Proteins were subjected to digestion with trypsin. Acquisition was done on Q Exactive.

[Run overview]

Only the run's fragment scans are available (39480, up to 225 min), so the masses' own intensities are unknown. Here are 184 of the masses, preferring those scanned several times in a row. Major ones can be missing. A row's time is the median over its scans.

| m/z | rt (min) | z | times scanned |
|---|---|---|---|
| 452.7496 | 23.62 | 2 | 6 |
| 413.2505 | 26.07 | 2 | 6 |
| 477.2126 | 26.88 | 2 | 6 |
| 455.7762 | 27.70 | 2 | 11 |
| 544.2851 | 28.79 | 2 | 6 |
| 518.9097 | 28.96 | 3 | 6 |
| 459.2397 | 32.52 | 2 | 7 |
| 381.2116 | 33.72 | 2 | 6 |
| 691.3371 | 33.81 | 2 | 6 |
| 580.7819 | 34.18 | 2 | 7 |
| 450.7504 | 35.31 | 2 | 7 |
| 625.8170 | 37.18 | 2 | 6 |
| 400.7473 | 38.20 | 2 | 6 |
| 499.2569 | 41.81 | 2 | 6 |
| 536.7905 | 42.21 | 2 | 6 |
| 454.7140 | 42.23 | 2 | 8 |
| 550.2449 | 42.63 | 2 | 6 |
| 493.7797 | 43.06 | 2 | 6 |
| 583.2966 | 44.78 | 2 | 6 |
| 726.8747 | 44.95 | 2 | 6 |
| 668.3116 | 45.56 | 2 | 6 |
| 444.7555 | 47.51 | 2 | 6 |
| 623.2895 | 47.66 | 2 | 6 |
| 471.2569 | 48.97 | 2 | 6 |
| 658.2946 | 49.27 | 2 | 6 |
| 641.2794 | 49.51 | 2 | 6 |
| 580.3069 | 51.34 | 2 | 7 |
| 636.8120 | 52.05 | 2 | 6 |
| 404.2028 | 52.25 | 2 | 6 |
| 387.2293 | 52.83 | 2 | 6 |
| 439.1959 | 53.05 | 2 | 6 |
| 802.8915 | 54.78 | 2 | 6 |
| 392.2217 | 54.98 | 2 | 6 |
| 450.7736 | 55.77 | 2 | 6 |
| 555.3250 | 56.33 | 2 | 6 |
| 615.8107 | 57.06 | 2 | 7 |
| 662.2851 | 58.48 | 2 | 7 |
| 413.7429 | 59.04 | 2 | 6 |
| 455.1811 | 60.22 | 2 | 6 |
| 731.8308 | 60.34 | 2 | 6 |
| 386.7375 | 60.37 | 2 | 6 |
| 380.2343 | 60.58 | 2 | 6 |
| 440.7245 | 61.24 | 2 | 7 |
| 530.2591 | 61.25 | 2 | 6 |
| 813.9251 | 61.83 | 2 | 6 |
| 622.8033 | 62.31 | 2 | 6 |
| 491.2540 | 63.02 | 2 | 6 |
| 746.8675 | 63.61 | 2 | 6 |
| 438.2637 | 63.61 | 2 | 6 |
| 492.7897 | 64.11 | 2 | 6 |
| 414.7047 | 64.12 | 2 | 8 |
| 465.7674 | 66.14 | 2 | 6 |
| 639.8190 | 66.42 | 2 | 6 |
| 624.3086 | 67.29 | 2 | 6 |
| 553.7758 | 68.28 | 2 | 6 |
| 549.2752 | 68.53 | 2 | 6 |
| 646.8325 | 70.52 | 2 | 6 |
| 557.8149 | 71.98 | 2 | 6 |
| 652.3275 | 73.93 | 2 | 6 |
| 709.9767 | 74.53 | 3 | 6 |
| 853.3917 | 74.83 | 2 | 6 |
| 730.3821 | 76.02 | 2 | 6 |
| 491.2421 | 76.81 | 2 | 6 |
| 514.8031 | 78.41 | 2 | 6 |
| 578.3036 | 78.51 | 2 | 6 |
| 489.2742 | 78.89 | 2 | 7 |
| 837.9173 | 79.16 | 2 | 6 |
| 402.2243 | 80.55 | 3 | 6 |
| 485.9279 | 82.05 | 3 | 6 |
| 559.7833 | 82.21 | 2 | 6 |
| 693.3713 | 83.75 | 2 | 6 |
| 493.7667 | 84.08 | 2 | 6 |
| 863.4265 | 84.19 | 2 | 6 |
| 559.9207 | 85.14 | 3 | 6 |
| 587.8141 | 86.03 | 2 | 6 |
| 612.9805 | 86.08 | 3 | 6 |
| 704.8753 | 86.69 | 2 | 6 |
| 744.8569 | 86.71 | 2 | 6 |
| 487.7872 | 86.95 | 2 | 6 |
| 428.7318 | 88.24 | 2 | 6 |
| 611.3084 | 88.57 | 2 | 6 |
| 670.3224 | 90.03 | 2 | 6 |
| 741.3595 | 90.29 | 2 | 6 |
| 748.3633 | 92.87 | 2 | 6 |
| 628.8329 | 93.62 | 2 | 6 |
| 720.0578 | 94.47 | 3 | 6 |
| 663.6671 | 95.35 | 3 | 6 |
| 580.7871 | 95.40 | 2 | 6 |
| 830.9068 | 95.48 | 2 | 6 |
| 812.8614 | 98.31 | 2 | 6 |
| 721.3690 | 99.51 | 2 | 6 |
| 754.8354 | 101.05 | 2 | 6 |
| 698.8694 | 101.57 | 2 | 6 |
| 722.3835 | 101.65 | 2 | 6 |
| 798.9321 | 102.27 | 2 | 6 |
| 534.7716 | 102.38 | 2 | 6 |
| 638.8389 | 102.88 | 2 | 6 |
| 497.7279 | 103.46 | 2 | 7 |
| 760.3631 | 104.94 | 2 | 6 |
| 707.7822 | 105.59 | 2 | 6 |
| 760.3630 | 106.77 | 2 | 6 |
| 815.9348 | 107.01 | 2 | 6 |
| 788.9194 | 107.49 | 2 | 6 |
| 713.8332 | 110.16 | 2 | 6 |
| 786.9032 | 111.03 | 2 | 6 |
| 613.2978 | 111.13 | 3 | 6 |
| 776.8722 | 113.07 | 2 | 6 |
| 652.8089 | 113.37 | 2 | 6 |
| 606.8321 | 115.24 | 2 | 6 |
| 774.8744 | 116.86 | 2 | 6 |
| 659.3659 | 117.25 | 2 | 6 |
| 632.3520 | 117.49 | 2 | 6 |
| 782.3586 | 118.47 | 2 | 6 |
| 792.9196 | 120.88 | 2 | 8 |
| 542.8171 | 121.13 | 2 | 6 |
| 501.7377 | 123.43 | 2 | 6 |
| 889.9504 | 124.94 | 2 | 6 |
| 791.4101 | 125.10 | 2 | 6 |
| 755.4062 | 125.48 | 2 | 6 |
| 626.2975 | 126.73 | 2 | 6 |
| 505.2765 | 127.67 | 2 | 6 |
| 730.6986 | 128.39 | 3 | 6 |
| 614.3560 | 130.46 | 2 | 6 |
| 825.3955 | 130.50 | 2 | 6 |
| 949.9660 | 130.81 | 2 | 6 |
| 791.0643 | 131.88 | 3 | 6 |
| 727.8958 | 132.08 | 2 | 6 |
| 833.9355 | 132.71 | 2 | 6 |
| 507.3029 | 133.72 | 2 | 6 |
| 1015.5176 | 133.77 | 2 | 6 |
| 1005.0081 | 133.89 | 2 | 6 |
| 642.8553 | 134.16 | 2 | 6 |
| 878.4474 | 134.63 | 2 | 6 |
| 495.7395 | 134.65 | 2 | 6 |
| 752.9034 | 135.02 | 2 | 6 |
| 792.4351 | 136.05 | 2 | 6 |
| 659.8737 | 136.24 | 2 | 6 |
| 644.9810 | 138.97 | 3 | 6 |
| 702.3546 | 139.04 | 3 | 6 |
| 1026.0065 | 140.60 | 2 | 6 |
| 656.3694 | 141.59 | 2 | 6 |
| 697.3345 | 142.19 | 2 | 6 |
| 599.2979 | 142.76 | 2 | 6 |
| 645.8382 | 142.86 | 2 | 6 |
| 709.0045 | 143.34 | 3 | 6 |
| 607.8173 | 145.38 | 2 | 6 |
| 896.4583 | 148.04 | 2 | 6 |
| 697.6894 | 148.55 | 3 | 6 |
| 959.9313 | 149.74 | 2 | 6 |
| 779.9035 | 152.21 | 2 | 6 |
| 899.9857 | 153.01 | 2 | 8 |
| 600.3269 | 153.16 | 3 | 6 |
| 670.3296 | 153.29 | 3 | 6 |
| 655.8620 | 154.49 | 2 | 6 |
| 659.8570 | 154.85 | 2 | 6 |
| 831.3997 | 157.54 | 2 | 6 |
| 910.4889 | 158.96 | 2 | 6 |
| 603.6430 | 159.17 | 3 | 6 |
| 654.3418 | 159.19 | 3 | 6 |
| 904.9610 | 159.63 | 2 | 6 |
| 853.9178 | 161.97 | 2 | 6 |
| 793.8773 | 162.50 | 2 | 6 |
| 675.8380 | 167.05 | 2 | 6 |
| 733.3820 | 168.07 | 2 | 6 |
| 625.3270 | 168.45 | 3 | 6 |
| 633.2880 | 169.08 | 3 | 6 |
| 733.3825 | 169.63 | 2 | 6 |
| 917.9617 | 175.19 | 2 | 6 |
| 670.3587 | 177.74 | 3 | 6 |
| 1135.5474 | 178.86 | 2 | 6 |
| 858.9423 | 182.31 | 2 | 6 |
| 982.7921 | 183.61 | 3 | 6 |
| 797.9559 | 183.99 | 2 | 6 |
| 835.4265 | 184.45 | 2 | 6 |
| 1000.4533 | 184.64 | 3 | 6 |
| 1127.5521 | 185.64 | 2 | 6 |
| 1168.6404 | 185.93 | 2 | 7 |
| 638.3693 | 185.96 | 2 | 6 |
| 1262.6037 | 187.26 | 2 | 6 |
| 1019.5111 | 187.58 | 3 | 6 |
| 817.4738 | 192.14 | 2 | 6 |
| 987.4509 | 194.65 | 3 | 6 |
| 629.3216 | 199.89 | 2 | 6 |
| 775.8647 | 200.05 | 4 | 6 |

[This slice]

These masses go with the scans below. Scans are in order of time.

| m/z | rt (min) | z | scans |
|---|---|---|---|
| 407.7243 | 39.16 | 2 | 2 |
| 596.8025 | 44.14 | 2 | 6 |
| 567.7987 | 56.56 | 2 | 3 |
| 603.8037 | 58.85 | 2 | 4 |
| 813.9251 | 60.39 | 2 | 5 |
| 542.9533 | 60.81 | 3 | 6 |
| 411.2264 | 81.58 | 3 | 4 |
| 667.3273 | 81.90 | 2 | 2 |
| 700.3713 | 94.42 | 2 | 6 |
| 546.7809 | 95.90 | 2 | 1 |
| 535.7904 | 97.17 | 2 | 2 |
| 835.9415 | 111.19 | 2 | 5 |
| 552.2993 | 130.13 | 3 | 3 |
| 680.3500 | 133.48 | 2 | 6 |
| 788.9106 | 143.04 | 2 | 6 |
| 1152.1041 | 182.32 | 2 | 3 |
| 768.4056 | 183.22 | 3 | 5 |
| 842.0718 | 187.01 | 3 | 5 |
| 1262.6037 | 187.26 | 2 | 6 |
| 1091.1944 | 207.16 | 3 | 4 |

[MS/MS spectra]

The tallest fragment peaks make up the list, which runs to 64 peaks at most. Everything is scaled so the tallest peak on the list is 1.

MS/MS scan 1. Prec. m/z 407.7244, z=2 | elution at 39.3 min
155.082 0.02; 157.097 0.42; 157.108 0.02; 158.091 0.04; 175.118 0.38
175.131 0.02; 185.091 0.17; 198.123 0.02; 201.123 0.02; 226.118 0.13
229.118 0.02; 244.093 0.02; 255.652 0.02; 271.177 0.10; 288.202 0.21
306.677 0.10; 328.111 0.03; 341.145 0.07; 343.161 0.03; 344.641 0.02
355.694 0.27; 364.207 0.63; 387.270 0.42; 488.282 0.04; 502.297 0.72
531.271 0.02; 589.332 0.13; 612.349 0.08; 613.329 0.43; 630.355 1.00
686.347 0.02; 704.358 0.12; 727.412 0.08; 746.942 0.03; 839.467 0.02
Peak assignments: 175.118 = y1 | 387.270 = y3 | 502.297 = y4 | 630.355 = y5 | 727.412 = y6 | 364.207 = y6++ | 185.091 = b2 | 157.108 = y1-H2O | 158.091 = y1-NH3 | 612.349 = y5-H2O | 613.329 = y5-NH3 | 306.677 = y5-H2O++ | 355.694 = y6-NH3++ | 157.097 = a2 | 198.123 = PQ-CO internal | 201.123 = DL-CO internal | 226.118 = PQ internal | 229.118 = DL internal | 244.093 = QD internal | 341.145 = PQD internal
Peptide call: SPQDLVR (0.70); else PSQDLVR (0.05)
The order of two neighbouring residues is in doubt.

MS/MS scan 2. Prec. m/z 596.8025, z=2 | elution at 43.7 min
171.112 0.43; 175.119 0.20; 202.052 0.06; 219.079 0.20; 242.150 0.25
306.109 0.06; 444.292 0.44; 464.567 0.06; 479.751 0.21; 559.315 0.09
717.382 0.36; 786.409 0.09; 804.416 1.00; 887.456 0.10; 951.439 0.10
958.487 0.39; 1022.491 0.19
Peak assignments: 175.119 = y1 | 444.292 = y4 | 559.315 = y5 | 717.382 = y7 | 804.416 = y8 | 1022.491 = y10 | 171.112 = b2 | 242.150 = b3 | 786.409 = y8-H2O | 887.456 = y9-CH4SO | 958.487 = y10-CH4SO | 219.079 = AM(ox) internal | 306.109 = AM(ox)S internal
Peptide call: AVAM(ox)SGTDGLVR (0.99)

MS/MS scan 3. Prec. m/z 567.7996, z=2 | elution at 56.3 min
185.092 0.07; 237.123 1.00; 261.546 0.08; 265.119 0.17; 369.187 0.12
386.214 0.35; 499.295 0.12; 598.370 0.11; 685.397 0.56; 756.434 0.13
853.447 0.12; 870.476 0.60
Peak assignments: 386.214 = y3 | 499.295 = y4 | 598.370 = y5 | 685.397 = y6 | 756.434 = y7 | 870.476 = y8 | 265.119 = b2 | 369.187 = y3-NH3 | 853.447 = y8-NH3 | 237.123 = a2
Peptide call: TYNASVIPNR (0.99)

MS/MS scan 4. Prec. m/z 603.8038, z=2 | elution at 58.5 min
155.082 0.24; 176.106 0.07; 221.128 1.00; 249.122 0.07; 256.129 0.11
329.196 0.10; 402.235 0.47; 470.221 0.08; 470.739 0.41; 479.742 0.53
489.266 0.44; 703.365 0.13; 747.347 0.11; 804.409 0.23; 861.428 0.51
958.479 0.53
Peak assignments: 402.235 = y4 | 489.266 = y5 | 703.365 = y7 | 804.409 = y8 | 861.428 = y9 | 958.479 = y10 | 479.742 = y10++ | 249.122 = b2 | 470.739 = y10-H2O++ | 221.128 = a2 | 155.082 = PG internal | 256.129 = PGT internal | 470.221 = PGTVD internal
Peptide call: TFPGTVDSPGTK (0.99)

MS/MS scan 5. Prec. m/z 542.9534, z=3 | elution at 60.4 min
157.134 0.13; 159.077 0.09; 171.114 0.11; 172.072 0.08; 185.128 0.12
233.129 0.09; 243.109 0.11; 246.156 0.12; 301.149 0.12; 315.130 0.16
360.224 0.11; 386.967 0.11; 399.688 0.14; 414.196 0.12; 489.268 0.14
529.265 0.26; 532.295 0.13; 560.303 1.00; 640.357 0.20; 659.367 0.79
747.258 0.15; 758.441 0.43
Peak assignments: 360.224 = y3 | 489.268 = y4 | 560.303 = y5 | 659.367 = y6 | 758.441 = y7 | 185.128 = b2 | 157.134 = a2 | 171.114 = AV internal | 172.072 = NG internal | 243.109 = NAG internal | 315.130 = AEN internal | 414.196 = VAEN internal
Peptide call: IAENAGANGAVVAENVK (0.90)

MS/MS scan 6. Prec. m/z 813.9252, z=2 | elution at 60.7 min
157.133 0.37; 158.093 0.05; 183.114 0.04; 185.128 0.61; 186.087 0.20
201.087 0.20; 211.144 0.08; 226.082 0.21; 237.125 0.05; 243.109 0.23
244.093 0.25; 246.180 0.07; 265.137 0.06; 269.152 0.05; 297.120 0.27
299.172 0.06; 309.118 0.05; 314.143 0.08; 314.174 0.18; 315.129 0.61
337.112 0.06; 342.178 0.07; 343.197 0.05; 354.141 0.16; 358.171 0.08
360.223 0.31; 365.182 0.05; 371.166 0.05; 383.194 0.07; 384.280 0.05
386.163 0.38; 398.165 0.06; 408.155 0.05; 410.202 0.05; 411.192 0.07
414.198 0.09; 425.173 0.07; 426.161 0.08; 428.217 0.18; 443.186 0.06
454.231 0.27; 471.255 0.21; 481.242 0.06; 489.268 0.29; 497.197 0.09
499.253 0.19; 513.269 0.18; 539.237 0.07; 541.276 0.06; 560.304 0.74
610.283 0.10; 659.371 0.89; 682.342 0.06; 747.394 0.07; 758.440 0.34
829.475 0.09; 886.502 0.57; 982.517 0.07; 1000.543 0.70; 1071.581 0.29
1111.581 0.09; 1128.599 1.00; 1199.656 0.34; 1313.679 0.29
Same neutral mass as scan 5, in a different charge state and at about the same time. Shared peaks include that scan's b2, y3, y4, y5, y6 and y7.
Peak assignments: 246.180 = y2 | 360.223 = y3 | 489.268 = y4 | 560.304 = y5 | 659.371 = y6 | 758.440 = y7 | 829.475 = y8 | 886.502 = y9 | 1000.543 = y10 | 1071.581 = y11 | 1128.599 = y12 | 1313.679 = y14 | 185.128 = b2 | 314.174 = b3 | 428.217 = b4 | 499.253 = b5 | 343.197 = y3-NH3 | 471.255 = y4-H2O | 1111.581 = y12-NH3 | 410.202 = b4-H2O | 411.192 = b4-NH3 | 481.242 = b5-H2O | 610.283 = b7-NH3 | 157.133 = a2 | 158.093 = NA-CO internal | 186.087 = NA internal | 201.087 = AE internal | 226.082 = EN-H2O internal | 243.109 = NAG internal | 244.093 = EN internal | 297.120 = AEN-H2O internal | 315.129 = AEN internal | 342.178 = NGAV internal | 414.198 = VAEN internal
Peptide call: IAENAGANGAVVAENVK (0.99)

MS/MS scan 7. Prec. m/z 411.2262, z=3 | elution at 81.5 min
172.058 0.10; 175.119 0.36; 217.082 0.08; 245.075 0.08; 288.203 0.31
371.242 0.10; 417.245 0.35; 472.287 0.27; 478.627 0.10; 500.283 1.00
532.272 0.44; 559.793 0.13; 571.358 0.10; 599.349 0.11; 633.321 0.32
Peak assignments: 175.119 = y1 | 288.203 = y2 | 417.245 = y3 | 532.272 = y4 | 633.321 = y5 | 371.242 = b3 | 500.283 = b4 | 599.349 = b5 | 472.287 = a4 | 571.358 = a5 | 217.082 = TD internal | 245.075 = DE internal
Peptide call: RITEVTDELR (0.99)

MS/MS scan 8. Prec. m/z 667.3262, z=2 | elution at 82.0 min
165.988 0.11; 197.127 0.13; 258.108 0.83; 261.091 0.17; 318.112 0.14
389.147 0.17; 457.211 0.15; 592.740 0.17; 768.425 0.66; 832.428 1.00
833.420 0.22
Peak assignments: 832.428 = y7 | 258.108 = b3 | 389.147 = b4 | 768.425 = y7-CH4SO | 261.091 = EM internal | 318.112 = GEM internal
Peptide call: AGEMLPQAM(ox)LEK (0.90)

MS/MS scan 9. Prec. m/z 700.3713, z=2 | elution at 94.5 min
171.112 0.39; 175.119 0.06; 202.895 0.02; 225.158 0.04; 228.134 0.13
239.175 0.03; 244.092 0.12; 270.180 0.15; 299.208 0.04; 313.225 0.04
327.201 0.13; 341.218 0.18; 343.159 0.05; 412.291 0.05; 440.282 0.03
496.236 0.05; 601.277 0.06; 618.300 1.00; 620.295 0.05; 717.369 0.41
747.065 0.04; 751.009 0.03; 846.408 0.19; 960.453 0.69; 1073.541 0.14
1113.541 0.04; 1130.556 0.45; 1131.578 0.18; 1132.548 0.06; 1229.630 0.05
Peak assignments: 175.119 = y1 | 618.300 = y6 | 717.369 = y7 | 846.408 = y8 | 960.453 = y9 | 1073.541 = y10 | 1130.556 = y11 | 1229.630 = y12 | 171.112 = b2 | 270.180 = b3 | 327.201 = b4 | 440.282 = b5 | 601.277 = y6-NH3 | 1113.541 = y11-NH3 | 299.208 = a4 | 412.291 = a5 | 228.134 = IN internal | 244.092 = NE internal | 341.218 = AVGI internal | 343.159 = NEV internal
Peptide call: VAVGINEVPSGMAR (0.99)

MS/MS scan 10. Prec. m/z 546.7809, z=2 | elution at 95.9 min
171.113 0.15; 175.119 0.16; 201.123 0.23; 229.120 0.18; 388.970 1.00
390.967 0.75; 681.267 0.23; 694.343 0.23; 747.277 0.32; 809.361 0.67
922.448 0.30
Peak assignments: 694.343 = y6 | 809.361 = y7 | 922.448 = y8 | 171.113 = b2
Peptide call: GLIDDVPVDK + a sodium ion in place of a proton (+21.982 Da) (site open) (0.40)

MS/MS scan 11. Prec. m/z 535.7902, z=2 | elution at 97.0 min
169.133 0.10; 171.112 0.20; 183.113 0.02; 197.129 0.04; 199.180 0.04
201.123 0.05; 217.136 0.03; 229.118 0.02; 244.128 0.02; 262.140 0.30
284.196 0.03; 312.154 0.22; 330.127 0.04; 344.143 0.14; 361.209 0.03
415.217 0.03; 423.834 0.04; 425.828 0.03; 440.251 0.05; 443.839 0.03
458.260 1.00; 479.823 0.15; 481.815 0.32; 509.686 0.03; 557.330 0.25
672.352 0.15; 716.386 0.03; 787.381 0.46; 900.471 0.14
Peak assignments: 262.140 = y2 | 361.209 = y3 | 458.260 = y4 | 557.330 = y5 | 672.352 = y6 | 787.381 = y7 | 900.471 = y8 | 171.112 = b2 | 284.196 = b3 | 244.128 = y2-H2O | 440.251 = y4-H2O | 169.133 = VP-CO internal | 197.129 = VP internal | 201.123 = ID-CO internal | 229.118 = ID internal | 312.154 = DVP internal | 330.127 = DDV internal | 344.143 = IDD internal
Peptide call: GLIDDVPVDK (0.99)

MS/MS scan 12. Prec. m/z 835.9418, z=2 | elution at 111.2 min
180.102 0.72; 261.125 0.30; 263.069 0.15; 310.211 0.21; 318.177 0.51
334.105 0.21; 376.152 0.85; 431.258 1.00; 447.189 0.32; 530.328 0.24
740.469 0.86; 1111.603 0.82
Peak assignments: 318.177 = y3 | 431.258 = y4 | 530.328 = y5 | 740.469 = y7 | 1111.603 = y11 | 261.125 = b2 | 376.152 = b3 | 447.189 = b4 | 263.069 = M(ox)D internal | 310.211 = PLV internal | 334.105 = M(ox)DA internal
Peptide call: LM(ox)DAIDAGQPLVLNGK (0.99)

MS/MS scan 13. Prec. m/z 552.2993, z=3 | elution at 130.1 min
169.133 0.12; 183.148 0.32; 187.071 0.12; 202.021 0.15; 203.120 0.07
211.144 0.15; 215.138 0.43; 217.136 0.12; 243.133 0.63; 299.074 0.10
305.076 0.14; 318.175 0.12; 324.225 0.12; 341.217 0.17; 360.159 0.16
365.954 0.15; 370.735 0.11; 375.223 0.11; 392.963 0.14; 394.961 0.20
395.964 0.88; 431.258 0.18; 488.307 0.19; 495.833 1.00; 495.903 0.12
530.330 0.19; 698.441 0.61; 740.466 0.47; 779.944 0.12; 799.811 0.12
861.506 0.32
Relative to scan 12, this peptide measures about 15.99 Da lighter. Shared peaks include that scan's y3, y4, y5 and y7. Shifted by that mass: that scan's b3 to 360.159.
Peak assignments: 318.175 = y3 | 431.258 = y4 | 530.330 = y5 | 740.466 = y7 | 370.735 = y7++ | 360.159 = b3 | 217.136 = a2
Peptide call: LMDAIDAGQPLVLNGK (0.90)

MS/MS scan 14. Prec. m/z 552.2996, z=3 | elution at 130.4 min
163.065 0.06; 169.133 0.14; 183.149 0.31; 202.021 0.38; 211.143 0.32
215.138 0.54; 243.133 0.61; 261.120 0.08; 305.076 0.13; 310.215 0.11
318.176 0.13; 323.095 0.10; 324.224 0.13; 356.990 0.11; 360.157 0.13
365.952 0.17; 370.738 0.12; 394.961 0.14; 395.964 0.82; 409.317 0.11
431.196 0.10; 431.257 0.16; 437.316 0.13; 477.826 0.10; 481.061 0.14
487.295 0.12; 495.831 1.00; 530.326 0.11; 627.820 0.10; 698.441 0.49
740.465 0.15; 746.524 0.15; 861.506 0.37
Same precursor as scan 13 and at about the same time. Recurring here: scan 13's b3, y3, y4, y5, y7 and y7++.
Peak assignments: 318.176 = y3 | 431.257 = y4 | 530.326 = y5 | 740.465 = y7 | 370.738 = y7++ | 360.157 = b3 | 431.196 = b4
Peptide call: LMDAIDAGQPLVLNGK (0.90)

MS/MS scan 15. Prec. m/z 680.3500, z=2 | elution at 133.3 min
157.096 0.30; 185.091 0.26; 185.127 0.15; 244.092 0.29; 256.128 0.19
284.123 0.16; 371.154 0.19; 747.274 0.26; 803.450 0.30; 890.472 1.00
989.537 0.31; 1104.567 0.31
Peak assignments: 890.472 = y7 | 989.537 = y8 | 1104.567 = y9 | 185.091 = b2 | 256.128 = b3 | 371.154 = b4 | 157.096 = a2 | 284.123 = PAD internal
Peptide call: SPADVSWTEVIR (0.90)

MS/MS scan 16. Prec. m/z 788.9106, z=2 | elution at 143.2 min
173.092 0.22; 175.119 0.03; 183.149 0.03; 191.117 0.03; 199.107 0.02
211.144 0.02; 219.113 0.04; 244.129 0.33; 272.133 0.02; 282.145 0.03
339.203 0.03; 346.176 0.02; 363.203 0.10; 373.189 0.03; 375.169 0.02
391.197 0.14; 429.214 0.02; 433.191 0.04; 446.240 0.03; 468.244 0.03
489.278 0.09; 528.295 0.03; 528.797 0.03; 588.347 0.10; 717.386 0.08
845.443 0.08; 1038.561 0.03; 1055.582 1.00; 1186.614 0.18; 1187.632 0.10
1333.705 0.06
Peak assignments: 175.119 = y1 | 489.278 = y4 | 588.347 = y5 | 717.386 = y6 | 845.443 = y7 | 1055.582 = y9 | 528.295 = y9++ | 1186.614 = y10 | 173.092 = b2 | 244.129 = b3 | 391.197 = b4 | 272.133 = y2-NH3 | 1038.561 = y9-NH3 | 373.189 = b4-H2O | 363.203 = a4 | 183.149 = PL-CO internal | 191.117 = AF-CO internal | 211.144 = PL internal | 219.113 = AF internal | 339.203 = PLQ internal | 468.244 = PLQE internal | 528.797 = y9++ iso1
Peptide call: TAAFMPLQEVSINR (0.99)

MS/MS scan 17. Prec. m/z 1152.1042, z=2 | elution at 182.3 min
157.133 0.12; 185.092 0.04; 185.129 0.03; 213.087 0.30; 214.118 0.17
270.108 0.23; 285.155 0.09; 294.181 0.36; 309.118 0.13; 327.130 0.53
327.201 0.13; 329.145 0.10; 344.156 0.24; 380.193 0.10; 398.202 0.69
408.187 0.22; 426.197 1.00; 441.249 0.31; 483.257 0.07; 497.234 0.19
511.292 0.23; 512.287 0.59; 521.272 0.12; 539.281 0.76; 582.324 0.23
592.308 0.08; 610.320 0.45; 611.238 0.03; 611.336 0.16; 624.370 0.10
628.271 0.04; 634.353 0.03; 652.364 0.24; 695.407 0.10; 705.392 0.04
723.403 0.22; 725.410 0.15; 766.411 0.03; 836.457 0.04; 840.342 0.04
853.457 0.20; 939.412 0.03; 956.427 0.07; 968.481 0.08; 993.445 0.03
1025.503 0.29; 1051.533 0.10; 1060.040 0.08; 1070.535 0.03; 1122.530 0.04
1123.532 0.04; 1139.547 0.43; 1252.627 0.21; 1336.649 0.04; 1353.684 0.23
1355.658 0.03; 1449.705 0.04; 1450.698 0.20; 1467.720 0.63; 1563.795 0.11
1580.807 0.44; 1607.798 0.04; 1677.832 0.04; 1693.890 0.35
Peak assignments: 294.181 = y2 | 441.249 = y3 | 512.287 = y4 | 853.457 = y7 | 968.481 = y8 | 1025.503 = y9 | 1139.547 = y10 | 1252.627 = y11 | 1353.684 = y12 | 1467.720 = y13 | 1580.807 = y14 | 1693.890 = y15 | 1060.040 = y20++ | 185.129 = b2 | 610.320 = b7 | 723.403 = b8 | 1122.530 = y10-NH3 | 1336.649 = y12-NH3 | 1449.705 = y13-H2O | 1450.698 = y13-NH3 | 1051.533 = y20-NH3++ | 592.308 = b7-H2O | 705.392 = b8-H2O | 157.133 = a2 | 582.324 = a7 | 695.407 = a8 | 185.092 = PD-CO internal | 213.087 = PD internal | 214.118 = NV internal | 270.108 = PDG internal | 285.155 = LNG internal | 327.130 = PDGG internal | 327.201 = GGVI internal | 329.145 = DGGV internal | 426.197 = PDGGV internal | 539.281 = PDGGVI internal | 1123.532 = y10-NH3 iso1
Peptide call: ALPDGGVIINTLNGDQNVAFFK (0.99)

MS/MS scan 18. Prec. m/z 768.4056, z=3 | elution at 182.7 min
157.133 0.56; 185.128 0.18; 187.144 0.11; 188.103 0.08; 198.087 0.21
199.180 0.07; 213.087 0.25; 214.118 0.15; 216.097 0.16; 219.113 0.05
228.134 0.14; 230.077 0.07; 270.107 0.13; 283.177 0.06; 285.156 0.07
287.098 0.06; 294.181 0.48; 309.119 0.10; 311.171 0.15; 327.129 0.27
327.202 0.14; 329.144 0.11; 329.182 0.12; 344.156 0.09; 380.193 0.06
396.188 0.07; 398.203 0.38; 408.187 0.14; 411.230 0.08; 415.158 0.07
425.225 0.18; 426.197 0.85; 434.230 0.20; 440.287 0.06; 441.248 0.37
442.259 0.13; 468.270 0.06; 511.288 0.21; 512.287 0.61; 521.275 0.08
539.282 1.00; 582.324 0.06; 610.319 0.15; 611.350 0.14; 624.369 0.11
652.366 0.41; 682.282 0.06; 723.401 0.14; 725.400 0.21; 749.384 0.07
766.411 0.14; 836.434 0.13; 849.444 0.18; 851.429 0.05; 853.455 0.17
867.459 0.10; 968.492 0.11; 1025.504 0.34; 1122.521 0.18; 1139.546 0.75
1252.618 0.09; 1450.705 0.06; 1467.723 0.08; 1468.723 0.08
The same neutral mass as scan 17, at another charge and at about the same time. The peaks in common include that scan's y3, y4, y7, y8, y9, y10, y11 and y13.
Peak assignments: 294.181 = y2 | 441.248 = y3 | 512.287 = y4 | 611.350 = y5 | 725.400 = y6 | 853.455 = y7 | 968.492 = y8 | 1025.504 = y9 | 1139.546 = y10 | 1252.618 = y11 | 1467.723 = y13 | 185.128 = b2 | 610.319 = b7 | 723.401 = b8 | 836.434 = y7-NH3 | 1122.521 = y10-NH3 | 1450.705 = y13-NH3 | 157.133 = a2 | 582.324 = a7 | 214.118 = GGV internal | 230.077 = DGG internal | 270.107 = PDG internal | 285.156 = LNG internal | 287.098 = NGD internal | 311.171 = INT-H2O internal | 327.129 = PDGG internal | 327.202 = GGVI internal | 329.144 = DGGV internal | 329.182 = INT internal | 415.158 = NGDQ internal | 426.197 = PDGGV internal | 440.287 = VIIN internal | 539.282 = PDGGVI internal | 1468.723 = y13 iso1
Peptide call: ALPDGGVIINTLNGDQNVAFFK (0.99)

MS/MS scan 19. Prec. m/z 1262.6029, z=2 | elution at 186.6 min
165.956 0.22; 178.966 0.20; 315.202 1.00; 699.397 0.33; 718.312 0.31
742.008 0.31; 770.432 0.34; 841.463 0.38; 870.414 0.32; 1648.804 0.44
Peak assignments: 315.202 = y3 | 699.397 = y7 | 770.432 = y8 | 841.463 = y9 | 1648.804 = y16 | 718.312 = b8
Peptide call: AGAEGFNAASGEYVDMLAAGIVDPAK (0.60)

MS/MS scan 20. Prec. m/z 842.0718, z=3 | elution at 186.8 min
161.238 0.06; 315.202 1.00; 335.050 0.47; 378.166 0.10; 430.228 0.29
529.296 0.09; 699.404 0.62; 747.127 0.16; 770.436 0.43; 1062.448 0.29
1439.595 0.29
Peak assignments: 315.202 = y3 | 430.228 = y4 | 529.296 = y5 | 699.404 = y7 | 770.436 = y8 | 1062.448 = b12 | 1439.595 = b15 | 378.166 = YVD internal
Peptide call: AGAEGFNAASGEYVDMLAAGIVDPAK (0.90)

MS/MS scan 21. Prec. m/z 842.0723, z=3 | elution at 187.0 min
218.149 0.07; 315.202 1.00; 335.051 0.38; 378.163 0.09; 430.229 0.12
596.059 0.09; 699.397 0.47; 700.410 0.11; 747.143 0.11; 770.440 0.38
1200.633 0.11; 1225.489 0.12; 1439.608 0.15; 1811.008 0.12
Same precursor as scan 20 and at about the same time. Shared peaks include scan 20's b15, y3, y4, y7 and y8.
Peak assignments: 218.149 = y2 | 315.202 = y3 | 430.229 = y4 | 699.397 = y7 | 770.440 = y8 | 1200.633 = y12 | 1439.608 = b15 | 378.163 = YVD internal
Peptide call: AGAEGFNAASGEYVDMLAAGIVDPAK (0.90)

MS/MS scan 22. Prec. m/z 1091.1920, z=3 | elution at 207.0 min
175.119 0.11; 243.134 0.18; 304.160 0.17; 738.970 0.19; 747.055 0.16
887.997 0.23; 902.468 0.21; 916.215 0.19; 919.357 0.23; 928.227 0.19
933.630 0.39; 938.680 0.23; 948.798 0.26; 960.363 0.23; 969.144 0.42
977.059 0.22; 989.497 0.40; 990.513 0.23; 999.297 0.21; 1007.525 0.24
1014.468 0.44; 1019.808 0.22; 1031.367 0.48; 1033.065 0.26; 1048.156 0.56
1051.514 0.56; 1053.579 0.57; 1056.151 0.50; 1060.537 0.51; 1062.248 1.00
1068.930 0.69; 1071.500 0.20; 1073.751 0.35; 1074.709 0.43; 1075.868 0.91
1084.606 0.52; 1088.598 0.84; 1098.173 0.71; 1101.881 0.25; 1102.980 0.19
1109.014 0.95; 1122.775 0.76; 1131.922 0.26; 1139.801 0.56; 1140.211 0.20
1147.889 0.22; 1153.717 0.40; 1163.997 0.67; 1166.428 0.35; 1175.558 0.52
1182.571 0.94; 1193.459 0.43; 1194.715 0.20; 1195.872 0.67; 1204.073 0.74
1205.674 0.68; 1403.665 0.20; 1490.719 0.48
Peak assignments: 175.119 = y1 | 304.160 = y2 | 902.468 = y7 | 989.497 = y8 | 1060.537 = y9 | 1175.558 = y10 | 1403.665 = y12 | 1490.719 = y13 | 1071.500 = y19++ | 243.134 = b2
Peptide call: LELAQFDELAAFSQFASDLDASTQQQLER (0.90)

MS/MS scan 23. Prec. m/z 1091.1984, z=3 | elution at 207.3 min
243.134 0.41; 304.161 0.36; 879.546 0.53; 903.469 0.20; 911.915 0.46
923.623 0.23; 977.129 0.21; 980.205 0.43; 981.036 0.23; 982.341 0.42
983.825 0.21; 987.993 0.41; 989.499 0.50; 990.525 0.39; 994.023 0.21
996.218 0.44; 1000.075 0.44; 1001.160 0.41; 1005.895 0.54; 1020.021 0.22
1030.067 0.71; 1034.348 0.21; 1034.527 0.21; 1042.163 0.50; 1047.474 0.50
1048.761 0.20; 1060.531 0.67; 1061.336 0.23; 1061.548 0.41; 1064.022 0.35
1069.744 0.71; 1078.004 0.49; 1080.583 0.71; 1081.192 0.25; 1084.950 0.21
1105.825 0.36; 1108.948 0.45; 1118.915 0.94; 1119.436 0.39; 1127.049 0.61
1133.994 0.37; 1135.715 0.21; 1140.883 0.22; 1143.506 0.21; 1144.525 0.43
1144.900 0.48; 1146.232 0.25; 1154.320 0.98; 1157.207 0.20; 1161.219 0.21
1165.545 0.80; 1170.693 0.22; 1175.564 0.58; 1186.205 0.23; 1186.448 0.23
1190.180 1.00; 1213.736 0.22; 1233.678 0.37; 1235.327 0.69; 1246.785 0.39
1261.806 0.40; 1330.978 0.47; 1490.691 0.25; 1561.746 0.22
The same precursor as scan 22 and at about the same time. Shared peaks include scan 22's b2, y2, y8, y9 and y10.
Peak assignments: 304.161 = y2 | 989.499 = y8 | 1060.531 = y9 | 1175.564 = y10 | 1561.746 = y14 | 243.134 = b2
Peptide call: LELAQFDELAAFSQFASDLDASTQQQLER (0.90)

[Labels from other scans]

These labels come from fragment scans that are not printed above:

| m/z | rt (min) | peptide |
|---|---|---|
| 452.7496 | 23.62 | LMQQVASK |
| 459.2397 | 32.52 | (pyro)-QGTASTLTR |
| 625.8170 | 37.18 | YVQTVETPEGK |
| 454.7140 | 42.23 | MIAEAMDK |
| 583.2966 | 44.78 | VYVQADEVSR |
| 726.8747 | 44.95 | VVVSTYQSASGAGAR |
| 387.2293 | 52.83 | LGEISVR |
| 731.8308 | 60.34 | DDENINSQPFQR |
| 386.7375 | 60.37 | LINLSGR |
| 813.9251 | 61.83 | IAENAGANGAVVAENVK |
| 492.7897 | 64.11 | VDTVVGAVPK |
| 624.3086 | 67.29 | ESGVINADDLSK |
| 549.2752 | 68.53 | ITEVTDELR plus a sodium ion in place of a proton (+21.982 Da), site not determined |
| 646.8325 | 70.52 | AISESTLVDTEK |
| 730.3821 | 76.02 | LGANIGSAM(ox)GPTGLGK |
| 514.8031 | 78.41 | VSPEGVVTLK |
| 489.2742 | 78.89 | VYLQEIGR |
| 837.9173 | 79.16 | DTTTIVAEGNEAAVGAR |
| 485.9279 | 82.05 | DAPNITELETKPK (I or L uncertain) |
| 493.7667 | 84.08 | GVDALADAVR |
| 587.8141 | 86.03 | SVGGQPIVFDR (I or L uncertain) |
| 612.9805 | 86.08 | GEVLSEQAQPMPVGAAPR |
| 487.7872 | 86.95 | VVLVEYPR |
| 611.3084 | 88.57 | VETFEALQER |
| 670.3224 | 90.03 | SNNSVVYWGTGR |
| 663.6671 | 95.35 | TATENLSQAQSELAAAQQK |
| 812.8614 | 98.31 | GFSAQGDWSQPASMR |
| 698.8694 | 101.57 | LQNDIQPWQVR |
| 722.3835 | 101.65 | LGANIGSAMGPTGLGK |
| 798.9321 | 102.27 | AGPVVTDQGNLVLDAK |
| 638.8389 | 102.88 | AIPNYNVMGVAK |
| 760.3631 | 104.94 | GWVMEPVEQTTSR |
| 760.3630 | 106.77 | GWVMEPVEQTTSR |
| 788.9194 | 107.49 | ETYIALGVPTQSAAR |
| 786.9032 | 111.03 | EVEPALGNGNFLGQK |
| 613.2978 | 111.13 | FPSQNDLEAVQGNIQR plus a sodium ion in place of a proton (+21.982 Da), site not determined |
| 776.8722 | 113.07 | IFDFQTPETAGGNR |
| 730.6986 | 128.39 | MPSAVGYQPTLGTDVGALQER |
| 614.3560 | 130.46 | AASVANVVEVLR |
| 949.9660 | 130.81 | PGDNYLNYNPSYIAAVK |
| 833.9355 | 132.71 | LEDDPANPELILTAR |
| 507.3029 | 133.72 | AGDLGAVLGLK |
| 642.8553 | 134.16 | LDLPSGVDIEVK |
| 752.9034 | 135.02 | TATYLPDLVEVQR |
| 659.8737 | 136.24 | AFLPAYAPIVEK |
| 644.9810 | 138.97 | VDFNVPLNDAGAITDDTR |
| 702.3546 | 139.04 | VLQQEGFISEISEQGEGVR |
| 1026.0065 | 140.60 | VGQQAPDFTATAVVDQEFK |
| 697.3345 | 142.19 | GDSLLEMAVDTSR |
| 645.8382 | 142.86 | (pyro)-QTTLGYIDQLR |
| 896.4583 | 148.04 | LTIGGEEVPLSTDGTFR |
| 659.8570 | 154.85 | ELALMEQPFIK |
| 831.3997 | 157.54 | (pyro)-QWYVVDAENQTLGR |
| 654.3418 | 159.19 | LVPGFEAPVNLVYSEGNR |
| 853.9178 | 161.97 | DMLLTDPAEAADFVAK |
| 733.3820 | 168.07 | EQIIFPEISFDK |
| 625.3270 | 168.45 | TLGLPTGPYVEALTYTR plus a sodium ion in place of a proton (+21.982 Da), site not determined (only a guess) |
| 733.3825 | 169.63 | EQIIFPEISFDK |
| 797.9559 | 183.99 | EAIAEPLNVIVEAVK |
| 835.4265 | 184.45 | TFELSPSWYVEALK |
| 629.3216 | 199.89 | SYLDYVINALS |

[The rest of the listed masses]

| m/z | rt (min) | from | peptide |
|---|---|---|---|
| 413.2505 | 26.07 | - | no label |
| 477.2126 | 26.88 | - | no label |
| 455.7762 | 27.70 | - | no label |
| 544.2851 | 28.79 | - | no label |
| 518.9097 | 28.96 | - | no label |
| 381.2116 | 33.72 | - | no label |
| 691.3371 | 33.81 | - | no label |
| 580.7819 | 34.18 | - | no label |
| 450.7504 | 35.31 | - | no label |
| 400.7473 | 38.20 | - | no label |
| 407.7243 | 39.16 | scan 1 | SPQDLVR (uncertain) |
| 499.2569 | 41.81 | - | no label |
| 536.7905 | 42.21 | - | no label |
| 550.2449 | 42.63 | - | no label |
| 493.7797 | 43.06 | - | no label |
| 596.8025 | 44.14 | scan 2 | AVAM(ox)SGTDGLVR |
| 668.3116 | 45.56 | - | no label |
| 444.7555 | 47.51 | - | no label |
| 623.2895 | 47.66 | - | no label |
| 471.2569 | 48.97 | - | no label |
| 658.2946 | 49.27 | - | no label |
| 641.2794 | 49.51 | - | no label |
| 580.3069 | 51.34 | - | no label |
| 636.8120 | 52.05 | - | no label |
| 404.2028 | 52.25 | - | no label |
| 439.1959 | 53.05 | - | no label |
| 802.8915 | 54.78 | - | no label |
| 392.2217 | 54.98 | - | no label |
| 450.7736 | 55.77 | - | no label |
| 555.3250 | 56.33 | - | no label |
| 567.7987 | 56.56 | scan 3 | TYNASVIPNR |
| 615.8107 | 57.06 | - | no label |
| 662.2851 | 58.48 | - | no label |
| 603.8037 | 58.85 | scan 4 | TFPGTVDSPGTK |
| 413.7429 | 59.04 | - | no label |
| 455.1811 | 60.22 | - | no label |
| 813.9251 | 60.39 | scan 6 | IAENAGANGAVVAENVK |
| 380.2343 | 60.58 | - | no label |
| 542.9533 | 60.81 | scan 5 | IAENAGANGAVVAENVK |
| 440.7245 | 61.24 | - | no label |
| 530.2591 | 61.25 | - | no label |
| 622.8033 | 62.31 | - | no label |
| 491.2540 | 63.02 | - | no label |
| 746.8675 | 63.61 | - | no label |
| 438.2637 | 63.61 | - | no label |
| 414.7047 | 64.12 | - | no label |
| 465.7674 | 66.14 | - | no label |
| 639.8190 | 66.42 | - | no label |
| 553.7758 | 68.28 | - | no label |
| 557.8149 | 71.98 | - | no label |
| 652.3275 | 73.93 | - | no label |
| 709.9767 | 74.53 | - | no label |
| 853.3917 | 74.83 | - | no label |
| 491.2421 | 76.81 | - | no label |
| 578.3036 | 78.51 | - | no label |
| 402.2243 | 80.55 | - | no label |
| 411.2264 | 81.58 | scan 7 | RITEVTDELR |
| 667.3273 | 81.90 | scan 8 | AGEMLPQAM(ox)LEK |
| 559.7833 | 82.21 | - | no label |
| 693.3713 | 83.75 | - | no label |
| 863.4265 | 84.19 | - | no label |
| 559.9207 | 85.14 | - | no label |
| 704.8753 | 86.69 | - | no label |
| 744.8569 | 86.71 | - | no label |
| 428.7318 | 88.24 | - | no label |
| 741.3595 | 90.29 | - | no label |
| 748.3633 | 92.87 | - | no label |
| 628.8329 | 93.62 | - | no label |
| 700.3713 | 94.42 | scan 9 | VAVGINEVPSGMAR |
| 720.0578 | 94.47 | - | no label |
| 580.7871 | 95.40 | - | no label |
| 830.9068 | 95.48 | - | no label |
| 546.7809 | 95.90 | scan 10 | GLIDDVPVDK, carrying a sodium ion in place of a proton (+21.982 Da) at an undetermined site (only a guess) |
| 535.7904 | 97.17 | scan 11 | GLIDDVPVDK |
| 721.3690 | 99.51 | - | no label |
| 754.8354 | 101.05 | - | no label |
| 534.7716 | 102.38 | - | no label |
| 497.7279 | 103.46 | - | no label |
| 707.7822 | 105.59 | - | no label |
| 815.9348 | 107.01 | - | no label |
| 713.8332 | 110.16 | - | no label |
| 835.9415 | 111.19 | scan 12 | LM(ox)DAIDAGQPLVLNGK |
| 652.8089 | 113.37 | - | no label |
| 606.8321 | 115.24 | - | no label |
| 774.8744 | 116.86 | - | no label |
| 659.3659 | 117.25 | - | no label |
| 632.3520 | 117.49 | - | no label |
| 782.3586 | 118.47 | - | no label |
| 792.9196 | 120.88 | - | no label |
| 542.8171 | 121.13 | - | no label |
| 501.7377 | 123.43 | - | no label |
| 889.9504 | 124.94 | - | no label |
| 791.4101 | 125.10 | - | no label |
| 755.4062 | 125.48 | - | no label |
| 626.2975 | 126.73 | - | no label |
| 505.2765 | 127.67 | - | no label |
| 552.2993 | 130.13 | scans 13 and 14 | LMDAIDAGQPLVLNGK |
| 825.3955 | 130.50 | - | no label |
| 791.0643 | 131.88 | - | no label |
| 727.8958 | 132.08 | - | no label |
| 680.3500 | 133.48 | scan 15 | SPADVSWTEVIR |
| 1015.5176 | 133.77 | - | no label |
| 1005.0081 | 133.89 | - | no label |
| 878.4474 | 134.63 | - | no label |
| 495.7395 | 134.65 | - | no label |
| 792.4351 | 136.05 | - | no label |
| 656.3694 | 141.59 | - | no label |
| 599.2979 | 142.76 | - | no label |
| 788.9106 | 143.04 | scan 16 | TAAFMPLQEVSINR |
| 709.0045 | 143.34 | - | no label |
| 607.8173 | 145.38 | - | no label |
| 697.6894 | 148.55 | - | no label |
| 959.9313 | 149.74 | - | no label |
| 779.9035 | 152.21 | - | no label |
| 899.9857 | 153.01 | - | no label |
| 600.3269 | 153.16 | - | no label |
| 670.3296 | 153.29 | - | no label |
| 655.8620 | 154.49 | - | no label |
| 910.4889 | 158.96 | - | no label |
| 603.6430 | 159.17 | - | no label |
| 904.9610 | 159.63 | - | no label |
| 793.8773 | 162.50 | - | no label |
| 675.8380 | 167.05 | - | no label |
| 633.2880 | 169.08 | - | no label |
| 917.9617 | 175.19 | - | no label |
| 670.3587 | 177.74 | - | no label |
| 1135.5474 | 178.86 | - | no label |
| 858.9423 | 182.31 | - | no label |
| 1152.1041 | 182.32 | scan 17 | ALPDGGVIINTLNGDQNVAFFK |
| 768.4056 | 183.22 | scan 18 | ALPDGGVIINTLNGDQNVAFFK |
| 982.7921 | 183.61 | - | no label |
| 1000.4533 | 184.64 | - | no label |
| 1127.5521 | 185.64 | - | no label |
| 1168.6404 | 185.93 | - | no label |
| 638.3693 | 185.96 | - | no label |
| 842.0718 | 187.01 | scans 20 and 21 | AGAEGFNAASGEYVDMLAAGIVDPAK |
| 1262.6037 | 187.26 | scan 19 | AGAEGFNAASGEYVDMLAAGIVDPAK (uncertain) |
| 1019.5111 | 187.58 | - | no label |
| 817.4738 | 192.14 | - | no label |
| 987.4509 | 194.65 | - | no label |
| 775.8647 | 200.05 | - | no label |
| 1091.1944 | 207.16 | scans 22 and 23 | LELAQFDELAAFSQFASDLDASTQQQLER |